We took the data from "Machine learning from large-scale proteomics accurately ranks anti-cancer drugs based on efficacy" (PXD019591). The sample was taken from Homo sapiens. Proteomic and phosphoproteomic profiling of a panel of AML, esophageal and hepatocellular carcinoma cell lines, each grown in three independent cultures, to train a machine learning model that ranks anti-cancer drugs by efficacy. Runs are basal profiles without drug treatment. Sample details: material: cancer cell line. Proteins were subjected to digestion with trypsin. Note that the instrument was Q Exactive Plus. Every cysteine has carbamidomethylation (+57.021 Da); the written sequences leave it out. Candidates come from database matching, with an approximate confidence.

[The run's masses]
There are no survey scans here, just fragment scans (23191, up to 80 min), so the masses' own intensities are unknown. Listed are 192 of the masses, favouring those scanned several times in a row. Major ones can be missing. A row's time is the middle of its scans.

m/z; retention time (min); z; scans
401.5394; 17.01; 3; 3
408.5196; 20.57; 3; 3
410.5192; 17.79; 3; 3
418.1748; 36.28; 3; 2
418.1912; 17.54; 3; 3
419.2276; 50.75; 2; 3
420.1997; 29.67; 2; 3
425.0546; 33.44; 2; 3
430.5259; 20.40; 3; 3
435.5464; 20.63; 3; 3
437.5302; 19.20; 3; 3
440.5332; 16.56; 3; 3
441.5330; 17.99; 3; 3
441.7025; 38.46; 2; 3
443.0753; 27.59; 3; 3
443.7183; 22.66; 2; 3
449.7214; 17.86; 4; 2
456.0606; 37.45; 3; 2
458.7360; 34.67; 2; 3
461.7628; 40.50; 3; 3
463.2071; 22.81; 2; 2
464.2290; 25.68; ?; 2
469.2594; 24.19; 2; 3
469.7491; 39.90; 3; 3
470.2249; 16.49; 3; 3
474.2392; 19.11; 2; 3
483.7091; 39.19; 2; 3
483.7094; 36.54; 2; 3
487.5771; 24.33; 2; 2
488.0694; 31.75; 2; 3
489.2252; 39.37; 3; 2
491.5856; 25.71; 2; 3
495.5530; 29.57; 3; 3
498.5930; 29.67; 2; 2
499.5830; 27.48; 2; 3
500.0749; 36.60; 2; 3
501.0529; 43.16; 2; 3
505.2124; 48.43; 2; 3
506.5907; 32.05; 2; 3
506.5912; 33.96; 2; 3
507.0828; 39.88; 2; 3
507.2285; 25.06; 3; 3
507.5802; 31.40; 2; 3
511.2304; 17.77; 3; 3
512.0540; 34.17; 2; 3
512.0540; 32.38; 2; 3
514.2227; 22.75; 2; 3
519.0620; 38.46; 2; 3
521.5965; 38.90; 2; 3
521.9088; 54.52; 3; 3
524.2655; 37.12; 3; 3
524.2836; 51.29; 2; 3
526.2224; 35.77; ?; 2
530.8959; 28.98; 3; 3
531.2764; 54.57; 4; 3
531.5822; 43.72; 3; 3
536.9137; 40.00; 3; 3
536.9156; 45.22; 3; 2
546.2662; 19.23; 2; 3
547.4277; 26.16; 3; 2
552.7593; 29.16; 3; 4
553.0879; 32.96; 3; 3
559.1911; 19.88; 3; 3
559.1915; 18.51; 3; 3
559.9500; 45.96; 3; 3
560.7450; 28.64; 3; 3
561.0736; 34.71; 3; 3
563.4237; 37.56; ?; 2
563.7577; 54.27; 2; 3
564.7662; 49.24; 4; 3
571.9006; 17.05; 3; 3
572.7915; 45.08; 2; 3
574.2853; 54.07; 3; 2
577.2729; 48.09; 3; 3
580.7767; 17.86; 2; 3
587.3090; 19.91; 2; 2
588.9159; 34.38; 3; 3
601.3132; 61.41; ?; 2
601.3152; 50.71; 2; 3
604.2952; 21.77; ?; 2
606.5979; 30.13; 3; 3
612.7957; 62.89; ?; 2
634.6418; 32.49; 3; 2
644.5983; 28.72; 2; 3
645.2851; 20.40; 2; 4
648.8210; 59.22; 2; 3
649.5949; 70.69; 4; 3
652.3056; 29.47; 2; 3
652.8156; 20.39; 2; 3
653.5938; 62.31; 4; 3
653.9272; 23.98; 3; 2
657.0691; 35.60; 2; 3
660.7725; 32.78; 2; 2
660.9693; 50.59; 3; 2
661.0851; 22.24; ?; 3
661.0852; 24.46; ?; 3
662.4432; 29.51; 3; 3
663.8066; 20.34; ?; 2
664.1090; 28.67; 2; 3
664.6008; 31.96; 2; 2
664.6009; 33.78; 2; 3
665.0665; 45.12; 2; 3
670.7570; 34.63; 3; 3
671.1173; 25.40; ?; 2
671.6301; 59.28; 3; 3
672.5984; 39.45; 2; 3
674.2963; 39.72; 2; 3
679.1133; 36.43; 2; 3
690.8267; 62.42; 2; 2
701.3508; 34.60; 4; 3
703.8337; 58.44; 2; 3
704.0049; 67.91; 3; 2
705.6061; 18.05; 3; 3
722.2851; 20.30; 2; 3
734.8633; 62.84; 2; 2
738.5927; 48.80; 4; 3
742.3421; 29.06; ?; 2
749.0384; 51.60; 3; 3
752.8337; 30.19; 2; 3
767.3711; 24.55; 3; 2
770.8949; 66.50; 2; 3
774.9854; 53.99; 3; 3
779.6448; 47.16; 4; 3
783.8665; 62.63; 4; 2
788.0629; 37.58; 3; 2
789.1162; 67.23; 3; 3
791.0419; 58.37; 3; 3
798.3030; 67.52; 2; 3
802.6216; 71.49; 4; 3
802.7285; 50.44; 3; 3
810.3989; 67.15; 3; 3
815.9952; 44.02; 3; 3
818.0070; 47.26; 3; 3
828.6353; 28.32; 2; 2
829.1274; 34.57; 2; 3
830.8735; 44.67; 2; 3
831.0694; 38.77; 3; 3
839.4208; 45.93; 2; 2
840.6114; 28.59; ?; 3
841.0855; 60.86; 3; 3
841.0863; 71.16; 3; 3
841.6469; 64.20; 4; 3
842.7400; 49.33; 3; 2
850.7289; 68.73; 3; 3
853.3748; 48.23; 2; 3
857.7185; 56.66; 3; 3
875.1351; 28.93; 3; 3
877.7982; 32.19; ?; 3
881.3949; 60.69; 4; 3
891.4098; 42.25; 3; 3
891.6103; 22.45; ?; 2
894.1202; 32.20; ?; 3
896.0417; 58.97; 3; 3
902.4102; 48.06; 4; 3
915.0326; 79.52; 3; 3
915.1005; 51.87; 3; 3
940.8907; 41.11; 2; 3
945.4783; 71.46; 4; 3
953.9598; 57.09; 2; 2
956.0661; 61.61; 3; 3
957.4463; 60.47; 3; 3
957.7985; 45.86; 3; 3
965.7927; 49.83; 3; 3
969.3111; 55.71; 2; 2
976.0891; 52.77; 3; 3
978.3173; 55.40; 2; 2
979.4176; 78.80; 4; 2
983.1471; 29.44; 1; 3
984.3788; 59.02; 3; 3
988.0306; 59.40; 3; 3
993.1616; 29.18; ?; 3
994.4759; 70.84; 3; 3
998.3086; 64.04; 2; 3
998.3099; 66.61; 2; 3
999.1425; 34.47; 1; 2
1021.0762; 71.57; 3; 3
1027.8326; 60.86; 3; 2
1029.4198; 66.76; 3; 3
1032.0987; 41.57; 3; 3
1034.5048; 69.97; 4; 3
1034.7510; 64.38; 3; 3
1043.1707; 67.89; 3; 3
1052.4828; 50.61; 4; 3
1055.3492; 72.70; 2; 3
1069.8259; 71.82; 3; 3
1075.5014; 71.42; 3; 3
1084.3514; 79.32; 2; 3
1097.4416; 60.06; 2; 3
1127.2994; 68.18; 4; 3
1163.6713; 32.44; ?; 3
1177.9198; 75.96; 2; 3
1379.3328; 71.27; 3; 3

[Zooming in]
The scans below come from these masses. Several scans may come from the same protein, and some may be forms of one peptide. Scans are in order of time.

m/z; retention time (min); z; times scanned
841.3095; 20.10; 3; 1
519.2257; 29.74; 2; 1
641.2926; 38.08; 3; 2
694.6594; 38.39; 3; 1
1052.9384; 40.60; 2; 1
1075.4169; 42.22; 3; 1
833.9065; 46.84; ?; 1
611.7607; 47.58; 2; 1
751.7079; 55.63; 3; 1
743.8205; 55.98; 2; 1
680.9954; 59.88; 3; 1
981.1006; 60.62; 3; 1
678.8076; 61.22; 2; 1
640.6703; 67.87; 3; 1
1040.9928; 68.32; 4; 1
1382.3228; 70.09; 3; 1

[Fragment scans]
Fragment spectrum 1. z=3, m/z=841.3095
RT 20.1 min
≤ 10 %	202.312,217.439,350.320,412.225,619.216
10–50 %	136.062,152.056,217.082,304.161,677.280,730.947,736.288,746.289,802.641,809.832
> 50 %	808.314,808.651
Best match: TDSEEQDKS(+79.97)RDEDNDEDEER as its M+1 isotope, tentative
From: DNA polymerase epsilon subunit 3 (POLE3, Q9NRF9), if the peptide is right
Annotation: 217.082 -> b2, 304.161 -> y2, 677.280 -> y5, 808.314 -> parent-H3PO4+++, 808.651 -> parent-H3PO4+++ iso1, 809.832 -> y13-H3PO4++

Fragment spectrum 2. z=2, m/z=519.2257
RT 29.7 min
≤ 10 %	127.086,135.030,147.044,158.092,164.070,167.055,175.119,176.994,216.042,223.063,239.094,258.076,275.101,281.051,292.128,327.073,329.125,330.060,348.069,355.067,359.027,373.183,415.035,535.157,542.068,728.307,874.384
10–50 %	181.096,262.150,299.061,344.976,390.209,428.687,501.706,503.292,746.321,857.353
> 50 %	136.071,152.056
Best match: YQY(+79.97)IQSR, confident
From: Dual specificity tyrosine-phosphorylation-regulated kinase 1A (DYRK1A, Q13627) (or a close relative)
Annotation: 158.092 -> y1-NH3, 175.119 -> y1, 216.042 -> Y(ph) immonium, 262.150 -> y2, 275.101 -> b2-NH3, 292.128 -> b2, 373.183 -> y3-NH3, 390.209 -> y3, 428.687 -> y6-H2O++, 503.292 -> y4, 535.157 -> b3, 728.307 -> y5-H2O, 746.321 -> y5, 857.353 -> y6-NH3, 874.384 -> y6

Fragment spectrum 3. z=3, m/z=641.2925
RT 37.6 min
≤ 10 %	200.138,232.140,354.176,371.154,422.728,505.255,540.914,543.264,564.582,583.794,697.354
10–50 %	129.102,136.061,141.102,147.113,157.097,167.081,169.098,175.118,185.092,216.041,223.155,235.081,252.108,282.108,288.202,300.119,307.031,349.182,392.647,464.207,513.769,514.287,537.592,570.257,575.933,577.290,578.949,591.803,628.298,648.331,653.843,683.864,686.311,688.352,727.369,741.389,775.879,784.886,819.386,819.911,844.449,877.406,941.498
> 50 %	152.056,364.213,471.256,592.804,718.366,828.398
Best match: APSDSS(+79.97)LGTPSDGRPELR, leaning or APSDS(+79.97)SLGTPSDGRPELR, doubtful
Same sequence; the site is what is uncertain.
From: Cdc42-interacting protein 4 (TRIP10, Q15642)
Annotation, assuming the first: 141.102 -> a2, 169.098 -> b2, 175.118 -> y1, 282.108 -> int. PSD-H2O, 288.202 -> y2, 300.119 -> int. PSD, 364.213 -> y6++, 371.154 -> b4, 505.255 -> y9-NH3++, 513.769 -> y9++, 583.794 -> y11-H2O++, 592.804 -> y11++, 683.864 -> y13-H3PO4++, 727.369 -> y14-H3PO4++, 784.886 -> y15-H3PO4++, 828.398 -> y16-H3PO4++

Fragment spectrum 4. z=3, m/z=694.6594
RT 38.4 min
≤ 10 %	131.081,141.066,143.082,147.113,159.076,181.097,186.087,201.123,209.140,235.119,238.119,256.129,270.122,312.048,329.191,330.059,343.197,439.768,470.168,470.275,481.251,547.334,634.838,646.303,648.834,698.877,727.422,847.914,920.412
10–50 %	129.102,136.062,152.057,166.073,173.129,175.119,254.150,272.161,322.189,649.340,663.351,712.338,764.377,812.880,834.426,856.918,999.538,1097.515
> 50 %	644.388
Best match: ASIANSDGPTAGSQT(+79.97)PPFKR, fairly confident or ASIANSDGPTAGS(+79.97)QTPPFKR, doubtful
Same sequence; the site is what is uncertain.
From: Phosphatase and actin regulator 2 (PHACTR2, O75167)
Annotation, assuming the first: 131.081 -> a2, 141.066 -> b2-H2O, 159.076 -> b2, 173.129 -> int. SI-CO, 175.119 -> y1, 186.087 -> int. AN, 201.123 -> int. SI, 238.119 -> int. GPT-H2O, 254.150 -> b3-H2O, 256.129 -> int. GPT, 272.161 -> b3, 343.197 -> b4, 470.275 -> int. PPFK, 547.334 -> y4, 634.838 -> y12-H3PO4++, 644.388 -> y5, 663.351 -> y13-H3PO4++, 712.338 -> y13++, 727.422 -> y6-H3PO4, 764.377 -> y15-H3PO4++, 856.918 -> y17-H3PO4++, 999.538 -> y9-H3PO4, 1097.515 -> y9

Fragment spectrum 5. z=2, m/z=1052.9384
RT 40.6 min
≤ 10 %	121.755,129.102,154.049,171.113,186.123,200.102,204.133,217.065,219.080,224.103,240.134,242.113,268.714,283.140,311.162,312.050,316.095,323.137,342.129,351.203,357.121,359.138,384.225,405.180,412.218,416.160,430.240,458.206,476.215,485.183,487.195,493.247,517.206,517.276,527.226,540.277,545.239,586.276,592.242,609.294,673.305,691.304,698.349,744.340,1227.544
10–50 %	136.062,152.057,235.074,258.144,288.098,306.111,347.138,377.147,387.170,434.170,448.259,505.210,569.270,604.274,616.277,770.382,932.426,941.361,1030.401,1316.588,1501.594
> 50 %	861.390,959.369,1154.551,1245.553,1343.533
Best match: VASM(+15.99)AQSAPSEAPSCS(+79.97)PFGK, confident
From: 55 kDa erythrocyte membrane protein (MPP1, Q00013)
Annotation: 129.102 -> y1-H2O, 171.113 -> b2, 186.123 -> y2-H2O, 200.102 -> int. AQ, 204.133 -> y2, 217.065 -> int. SM(+15.99)-H2O, 219.080 -> int. M(+15.99)A, 235.074 -> int. SM(+15.99), 240.134 -> b3-H2O, 258.144 -> b3, 288.098 -> int. ASM(+15.99)-H2O, 306.111 -> int. ASM(+15.99), 347.138 -> int. M(+15.99)AQ, 351.203 -> y3, 377.147 -> int. ASM(+15.99)A, 387.170 -> b4-H2O, 405.180 -> b4, 412.218 -> b5-CH4SO, 416.160 -> int. APSC, 430.240 -> y4-H2O, 434.170 -> int. SM(+15.99)AQ, 448.259 -> y4, 458.206 -> b5-H2O, 476.215 -> b5, 517.276 -> y5-H3PO4, 540.277 -> b6-CH4SO, 604.274 -> b6, 673.305 -> b7-H2O, 691.304 -> b7, 698.349 -> b8-CH4SO, 744.340 -> b8-H2O, 861.390 -> y8-H3PO4, 932.426 -> y9-H3PO4, 941.361 -> y8-H2O, 959.369 -> y8, 1030.401 -> y9, 1245.553 -> y12-H3PO4, 1316.588 -> y13-H3PO4, 1343.533 -> y12, 1501.594 -> y14

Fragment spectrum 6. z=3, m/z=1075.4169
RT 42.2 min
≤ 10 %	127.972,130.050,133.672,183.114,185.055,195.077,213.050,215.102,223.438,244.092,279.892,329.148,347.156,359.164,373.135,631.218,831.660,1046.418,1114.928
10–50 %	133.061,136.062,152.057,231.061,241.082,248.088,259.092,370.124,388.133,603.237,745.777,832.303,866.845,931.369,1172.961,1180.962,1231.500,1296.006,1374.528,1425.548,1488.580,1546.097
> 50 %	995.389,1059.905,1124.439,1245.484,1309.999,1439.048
Best match: SRDEDNDEDEERLEEEEQNEEEEVDN, fairly confident
From: DNA polymerase epsilon subunit 3 (POLE3, Q9NRF9)
Annotation: 133.061 -> y1, 231.061 -> y2-NH3, 248.088 -> y2, 329.148 -> y3-H2O, 347.156 -> y3, 359.164 -> b3, 370.124 -> int. EEE-H2O, 373.135 -> int. NEE, 388.133 -> int. EEE, 603.237 -> b5, 745.777 -> b12++, 832.303 -> b7, 866.845 -> b14++, 931.369 -> b15++, 1124.439 -> b18++, 1172.961 -> b19-NH3++, 1245.484 -> y20-H2O++

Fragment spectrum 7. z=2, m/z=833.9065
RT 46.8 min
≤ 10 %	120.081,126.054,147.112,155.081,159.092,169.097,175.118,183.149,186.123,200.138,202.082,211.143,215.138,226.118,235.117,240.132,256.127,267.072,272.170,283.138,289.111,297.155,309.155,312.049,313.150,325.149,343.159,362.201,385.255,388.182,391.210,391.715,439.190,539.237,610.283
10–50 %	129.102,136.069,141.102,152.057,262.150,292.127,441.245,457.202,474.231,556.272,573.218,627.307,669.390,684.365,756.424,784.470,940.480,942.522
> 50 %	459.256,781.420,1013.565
Best match: S(+79.97)VSSNVASVSPIPAGSK, fairly confident
From: Cytoplasmic dynein 1 light intermediate chain 1 (DYNC1LI1, Q9Y6G9)
Annotation: 129.102 -> y1-H2O, 147.112 -> y1, 169.097 -> b2-H3PO4, 183.149 -> int. PI-CO, 202.082 -> int. SN, 211.143 -> int. PI, 226.118 -> int. PAG, 256.127 -> b3-H3PO4, 267.072 -> b2, 289.111 -> int. SSN, 313.150 -> int. PAGS, 343.159 -> b4-H3PO4, 362.201 -> y4, 388.182 -> int. VSSN, 441.245 -> y5-H2O, 457.202 -> b5-H3PO4, 459.256 -> y5, 556.272 -> b6-H3PO4, 627.307 -> b7-H3PO4, 669.390 -> y7, 756.424 -> y8, 942.522 -> y10, 1013.565 -> y11

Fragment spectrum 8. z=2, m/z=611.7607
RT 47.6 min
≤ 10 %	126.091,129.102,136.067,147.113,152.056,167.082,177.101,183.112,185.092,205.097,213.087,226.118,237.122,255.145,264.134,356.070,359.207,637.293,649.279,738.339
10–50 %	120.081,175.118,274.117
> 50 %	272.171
Best match: FGS(+79.97)LTYSDPR, confident
From: GATOR2 complex protein WDR59 (WDR59, Q6PJI9)
Annotation: 120.081 -> F immonium, 175.118 -> y1, 177.101 -> a2, 185.092 -> int. DP-CO, 205.097 -> b2, 213.087 -> int. DP, 255.145 -> y2-NH3, 272.171 -> y2, 274.117 -> b3-H3PO4, 637.293 -> y5, 738.339 -> y6

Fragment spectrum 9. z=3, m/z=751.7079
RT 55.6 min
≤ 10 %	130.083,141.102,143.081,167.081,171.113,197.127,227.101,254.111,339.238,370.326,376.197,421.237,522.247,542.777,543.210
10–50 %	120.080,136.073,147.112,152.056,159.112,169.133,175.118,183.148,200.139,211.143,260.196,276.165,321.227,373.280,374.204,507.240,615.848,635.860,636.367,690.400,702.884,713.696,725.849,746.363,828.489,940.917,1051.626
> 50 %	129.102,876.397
Best match: KPLYWDLY(+79.97)EHAQQQLLK, fairly confident
From: Docking protein 1 (DOK1, Q99704)
Annotation: 129.102 -> y1-H2O, 136.073 -> Y immonium, 147.112 -> y1, 260.196 -> y2, 321.227 -> b3-H2O, 339.238 -> b3, 373.280 -> y3, 374.204 -> int. PLY, 725.849 -> y11++, 828.489 -> y7, 876.397 -> y13++, 940.917 -> b14++

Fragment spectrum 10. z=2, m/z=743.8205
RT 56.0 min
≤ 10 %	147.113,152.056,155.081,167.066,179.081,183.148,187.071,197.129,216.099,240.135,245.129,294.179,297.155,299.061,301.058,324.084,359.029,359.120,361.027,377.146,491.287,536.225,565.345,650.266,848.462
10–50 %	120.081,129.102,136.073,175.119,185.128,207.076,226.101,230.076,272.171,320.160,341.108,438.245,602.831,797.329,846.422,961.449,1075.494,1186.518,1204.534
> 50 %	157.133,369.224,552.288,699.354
Best match: ALENDFFNS(+79.97)PPR, confident
From: RNA polymerase I-specific transcription initiation factor RRN3 (RRN3, Q9NYV6) (or a close relative)
Annotation: 120.081 -> F immonium, 157.133 -> a2, 175.119 -> y1, 185.128 -> b2, 230.076 -> int. ND, 272.171 -> y2, 341.108 -> int. END-H2O, 359.120 -> int. END, 369.224 -> y3, 377.146 -> int. NDF, 438.245 -> y4-H3PO4, 536.225 -> y4, 552.288 -> y5-H3PO4, 650.266 -> y5, 699.354 -> y6-H3PO4, 797.329 -> y6, 846.422 -> y7-H3PO4, 961.449 -> y8-H3PO4, 1075.494 -> y9-H3PO4, 1204.534 -> y10-H3PO4

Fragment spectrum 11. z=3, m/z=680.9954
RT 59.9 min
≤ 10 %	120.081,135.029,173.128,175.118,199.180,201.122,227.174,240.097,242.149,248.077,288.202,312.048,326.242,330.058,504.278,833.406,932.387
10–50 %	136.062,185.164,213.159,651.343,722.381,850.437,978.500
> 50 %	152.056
Best match: LSHSASS(+79.97)LSLQQAFSELR, doubtful or LSHS(+79.97)ASSLSLQQAFSELR, doubtful or LSHSAS(+79.97)SLSLQQAFSELR, doubtful or LSHSASSLS(+79.97)LQQAFSELR, doubtful
Same sequence; the site is what is uncertain.
From: Serine/threonine-protein kinase WNK1 (WNK1, Q9H4A3)
Annotation, assuming the first: 120.081 -> F immonium, 173.128 -> a2, 175.118 -> y1, 201.122 -> b2, 242.149 -> int. LQ, 288.202 -> y2, 504.278 -> y4, 651.343 -> y5, 722.381 -> y6, 833.406 -> y7-NH3, 850.437 -> y7, 932.387 -> b9-H2O, 978.500 -> y8

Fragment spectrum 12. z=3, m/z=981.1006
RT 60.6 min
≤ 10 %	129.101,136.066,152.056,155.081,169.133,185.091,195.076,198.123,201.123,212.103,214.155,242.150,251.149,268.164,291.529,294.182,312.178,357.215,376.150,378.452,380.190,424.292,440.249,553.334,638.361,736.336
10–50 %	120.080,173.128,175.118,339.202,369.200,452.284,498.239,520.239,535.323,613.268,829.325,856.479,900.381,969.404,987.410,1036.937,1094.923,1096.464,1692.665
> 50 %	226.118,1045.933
Best match: TVPQLLTPGLMGESS(+79.97)ESFSASEDEGHR, doubtful or TVPQLLTPGLMGES(+79.97)SESFSASEDEGHR, doubtful or TVPQLLTPGLMGESSES(+79.97)FSASEDEGHR, doubtful or TVPQLLTPGLMGESSESFS(+79.97)ASEDEGHR, doubtful
Same sequence; the site is what is uncertain.
From: Phosphatase and actin regulator 2 (PHACTR2, O75167)
Annotation, assuming the first: 120.080 -> F immonium, 155.081 -> int. PG, 173.128 -> a2, 175.118 -> y1, 198.123 -> int. PQ-CO, 201.123 -> b2, 214.155 -> int. QL-CO, 226.118 -> int. PQ, 242.150 -> int. QL, 268.164 -> int. PGL, 312.178 -> y2, 339.202 -> int. PQL, 369.200 -> y3, 452.284 -> int. PQLL, 498.239 -> y4, 553.334 -> int. PQLLT, 613.268 -> y5, 900.381 -> y8, 969.404 -> y9-H2O, 987.410 -> y9, 1045.933 -> y20-H3PO4++, 1094.923 -> y20++, 1096.464 -> y21-H3PO4++, 1692.665 -> y16-H3PO4

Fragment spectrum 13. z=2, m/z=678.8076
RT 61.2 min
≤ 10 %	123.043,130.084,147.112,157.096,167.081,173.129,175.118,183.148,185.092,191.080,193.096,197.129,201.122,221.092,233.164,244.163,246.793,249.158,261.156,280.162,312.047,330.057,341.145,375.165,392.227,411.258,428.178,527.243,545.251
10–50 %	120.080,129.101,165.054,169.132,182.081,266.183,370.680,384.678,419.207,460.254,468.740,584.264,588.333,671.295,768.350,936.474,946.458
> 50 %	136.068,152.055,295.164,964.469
Best match: SPSSSVGS(+79.97)PPVLY, fairly confident
From: RNA polymerase I-specific transcription initiation factor RRN3 (RRN3, Q9NYV6)
Annotation: 157.096 -> a2, 167.081 -> b2-H2O, 182.081 -> y1, 185.092 -> b2, 295.164 -> y2, 341.145 -> b4-H2O, 428.178 -> b5-H2O, 527.243 -> b6-H2O, 545.251 -> b6, 584.264 -> b7-H2O, 588.333 -> y5, 671.295 -> b8-H3PO4, 768.350 -> b9-H3PO4, 964.469 -> b11-H3PO4

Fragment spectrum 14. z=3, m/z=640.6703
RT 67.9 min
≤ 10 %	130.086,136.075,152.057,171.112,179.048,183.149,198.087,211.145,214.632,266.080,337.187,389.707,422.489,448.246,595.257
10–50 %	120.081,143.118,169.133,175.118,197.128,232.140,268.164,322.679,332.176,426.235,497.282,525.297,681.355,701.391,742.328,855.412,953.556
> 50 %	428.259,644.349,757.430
Best match: GLPLGSAVSSPVLFS(+79.97)PVGR, confident
From: Nuclear pore complex protein Nup133 (NUP133, Q8WUM0)
Annotation: 120.081 -> F immonium, 143.118 -> a2, 169.133 -> int. PV-CO, 171.112 -> b2, 175.118 -> y1, 183.149 -> int. LP-CO, 197.128 -> int. PV, 211.145 -> int. LP, 214.632 -> y4++, 232.140 -> y2, 268.164 -> b3, 322.679 -> y6-H3PO4++, 426.235 -> int. PLGSA, 428.259 -> y4, 497.282 -> y5-H3PO4, 525.297 -> b6, 595.257 -> y5, 644.349 -> y6-H3PO4, 742.328 -> y6, 757.430 -> y7-H3PO4, 855.412 -> y7, 953.556 -> y9-H3PO4

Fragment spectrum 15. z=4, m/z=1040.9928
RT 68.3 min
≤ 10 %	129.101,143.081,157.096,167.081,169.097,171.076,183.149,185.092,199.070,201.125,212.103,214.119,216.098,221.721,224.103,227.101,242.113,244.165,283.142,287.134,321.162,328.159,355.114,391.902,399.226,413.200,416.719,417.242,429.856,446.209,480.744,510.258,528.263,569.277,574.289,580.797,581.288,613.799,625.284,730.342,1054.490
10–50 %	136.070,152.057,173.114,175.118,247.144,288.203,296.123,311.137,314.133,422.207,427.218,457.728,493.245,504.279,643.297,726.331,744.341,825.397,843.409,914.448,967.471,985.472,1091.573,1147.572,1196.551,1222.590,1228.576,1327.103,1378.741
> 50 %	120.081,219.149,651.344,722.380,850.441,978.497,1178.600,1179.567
Best match: VFPSEITDTVAASTAQSPGM(+15.99)NLSHS(+79.97)ASSLSLQQAFSELR, doubtful or VFPSEITDTVAASTAQSPGM(+15.99)NLSHSAS(+79.97)SLSLQQAFSELR, doubtful or VFPSEITDTVAASTAQSPGM(+15.99)NLS(+79.97)HSASSLSLQQAFSELR, doubtful
Same sequence; the site is what is uncertain.
From: Serine/threonine-protein kinase WNK1 (WNK1, Q9H4A3)
Annotation, assuming the first: 120.081 -> F immonium, 143.081 -> int. AA, 157.096 -> int. PS-CO, 167.081 -> int. PS-H2O, 175.118 -> y1, 185.092 -> int. PS, 201.125 -> int. TV, 216.098 -> int. QS, 219.149 -> a2, 224.103 -> int. SPG-H2O, 242.113 -> int. SPG, 247.144 -> b2, 287.134 -> int. AQS, 288.203 -> y2, 296.123 -> int. PSE-H2O, 314.133 -> int. PSE, 328.159 -> int. QQA, 416.719 -> y7-H2O++, 417.242 -> y3, 427.218 -> int. PSEI, 480.744 -> y8-H2O++, 504.279 -> y4, 528.263 -> int. PSEIT, 580.797 -> y10-H2O++, 581.288 -> y10-NH3++, 643.297 -> y17+++, 651.344 -> y5, 722.380 -> y6, 843.409 -> y15-H2O++, 850.441 -> y7, 978.497 -> y8, 1091.573 -> y9, 1178.600 -> y10, 1179.567 -> y22-H3PO4++, 1228.576 -> y22++, 1327.103 -> y24-H2O++, 1378.741 -> y12

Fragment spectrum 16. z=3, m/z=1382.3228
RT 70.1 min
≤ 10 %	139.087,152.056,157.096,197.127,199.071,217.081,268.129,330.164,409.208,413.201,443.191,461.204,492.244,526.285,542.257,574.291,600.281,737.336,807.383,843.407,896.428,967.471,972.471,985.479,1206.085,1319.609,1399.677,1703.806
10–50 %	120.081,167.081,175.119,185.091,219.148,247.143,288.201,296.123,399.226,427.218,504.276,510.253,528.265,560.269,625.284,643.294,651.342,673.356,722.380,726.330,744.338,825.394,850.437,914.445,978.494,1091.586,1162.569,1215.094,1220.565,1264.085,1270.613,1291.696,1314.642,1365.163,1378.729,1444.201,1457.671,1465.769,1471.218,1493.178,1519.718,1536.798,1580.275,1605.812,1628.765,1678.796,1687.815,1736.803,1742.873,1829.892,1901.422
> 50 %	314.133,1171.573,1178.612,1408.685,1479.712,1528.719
Best match: VFPSEITDTVAASTAQSPGMNLSHS(+79.97)ASSLSLQQAFSELR, confident
From: Serine/threonine-protein kinase WNK1 (WNK1, Q9H4A3)
Annotation: 120.081 -> F immonium, 157.096 -> int. PS-CO, 167.081 -> int. PS-H2O, 175.119 -> y1, 185.091 -> int. PS, 199.071 -> int. SE-H2O, 217.081 -> int. SE, 219.148 -> a2, 247.143 -> b2, 288.201 -> y2, 296.123 -> int. PSE-H2O, 314.133 -> int. PSE, 330.164 -> int. SEI, 427.218 -> int. PSEI, 461.204 -> int. FPSE, 504.276 -> y4, 528.265 -> int. PSEIT, 542.257 -> b5-H2O, 560.269 -> b5, 600.281 -> int. PGMNLS, 643.294 -> int. PSEITD, 651.342 -> y5, 673.356 -> b6, 722.380 -> y6, 843.407 -> y15-H2O++, 850.437 -> y7, 972.471 -> b9-H2O, 978.494 -> y8, 1091.586 -> y9, 1171.573 -> y22-H3PO4++, 1178.612 -> y10, 1215.094 -> y23-H3PO4++, 1220.565 -> y22++, 1264.085 -> y23++, 1291.696 -> y11, 1314.642 -> y25-H3PO4++, 1319.609 -> y24-NH3++, 1365.163 -> y26-H3PO4++, 1378.729 -> y12, 1408.685 -> y27-H3PO4++, 1444.201 -> y28-H3PO4++, 1457.671 -> y27++, 1465.769 -> y13, 1479.712 -> y29-H3PO4++, 1493.178 -> y28++, 1519.718 -> y29-H2O++, 1528.719 -> y29++, 1536.798 -> y14, 1605.812 -> y15-H3PO4, 1628.765 -> y31++, 1687.815 -> b17-H2O, 1703.806 -> y15, 1736.803 -> y33++, 1742.873 -> y16-H3PO4, 1829.892 -> y17-H3PO4

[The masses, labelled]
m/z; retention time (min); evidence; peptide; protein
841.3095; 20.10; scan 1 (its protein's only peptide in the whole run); TDSEEQDKS(+79.97)RDEDNDEDEER as its M+1 isotope (uncertain); POLE3, if the peptide is right (rests on one peptide)
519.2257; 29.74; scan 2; YQY(+79.97)IQSR; DYRK1A (or a close relative)
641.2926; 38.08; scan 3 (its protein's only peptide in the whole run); APSDSS(+79.97)LGTPSDGRPELR (site uncertain); TRIP10 (rests on one peptide)
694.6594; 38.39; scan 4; ASIANSDGPTAGSQT(+79.97)PPFKR (site uncertain); PHACTR2
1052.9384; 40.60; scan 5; VASM(+15.99)AQSAPSEAPSCS(+79.97)PFGK; MPP1
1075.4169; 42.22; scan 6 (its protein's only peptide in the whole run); SRDEDNDEDEERLEEEEQNEEEEVDN; POLE3 (rests on one peptide)
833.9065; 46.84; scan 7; S(+79.97)VSSNVASVSPIPAGSK; DYNC1LI1
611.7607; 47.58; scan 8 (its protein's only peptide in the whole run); FGS(+79.97)LTYSDPR; WDR59 (rests on one peptide)
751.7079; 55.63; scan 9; KPLYWDLY(+79.97)EHAQQQLLK; DOK1
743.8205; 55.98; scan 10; ALENDFFNS(+79.97)PPR; RRN3 (or a close relative)
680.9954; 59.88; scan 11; LSHSASS(+79.97)LSLQQAFSELR (site uncertain); WNK1
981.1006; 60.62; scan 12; TVPQLLTPGLMGESS(+79.97)ESFSASEDEGHR (site uncertain); PHACTR2
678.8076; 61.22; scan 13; SPSSSVGS(+79.97)PPVLY; RRN3
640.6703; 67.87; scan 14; GLPLGSAVSSPVLFS(+79.97)PVGR; NUP133
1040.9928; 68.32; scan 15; VFPSEITDTVAASTAQSPGM(+15.99)NLSHS(+79.97)ASSLSLQQAFSELR (site uncertain); WNK1
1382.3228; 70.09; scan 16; VFPSEITDTVAASTAQSPGMNLSHS(+79.97)ASSLSLQQAFSELR; WNK1

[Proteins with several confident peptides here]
- Scans 4 and 12: 2 peptides of Phosphatase and actin regulator 2 (PHACTR2, O75167). These scans cover residues 11-30 and 410-436 of its 634 residues.
- Scans 10 and 13: 2 peptides of RNA polymerase I-specific transcription initiation factor RRN3 (RRN3, Q9NYV6). These scans cover residues 36-47 and 633-645 of its 651 residues. 1 of the peptides could also come from a close relative.
- Scans 11, 15 and 16: 2 peptides of Serine/threonine-protein kinase WNK1 (WNK1, Q9H4A3). These scans cover residues 1273-1311 of its 2382 residues.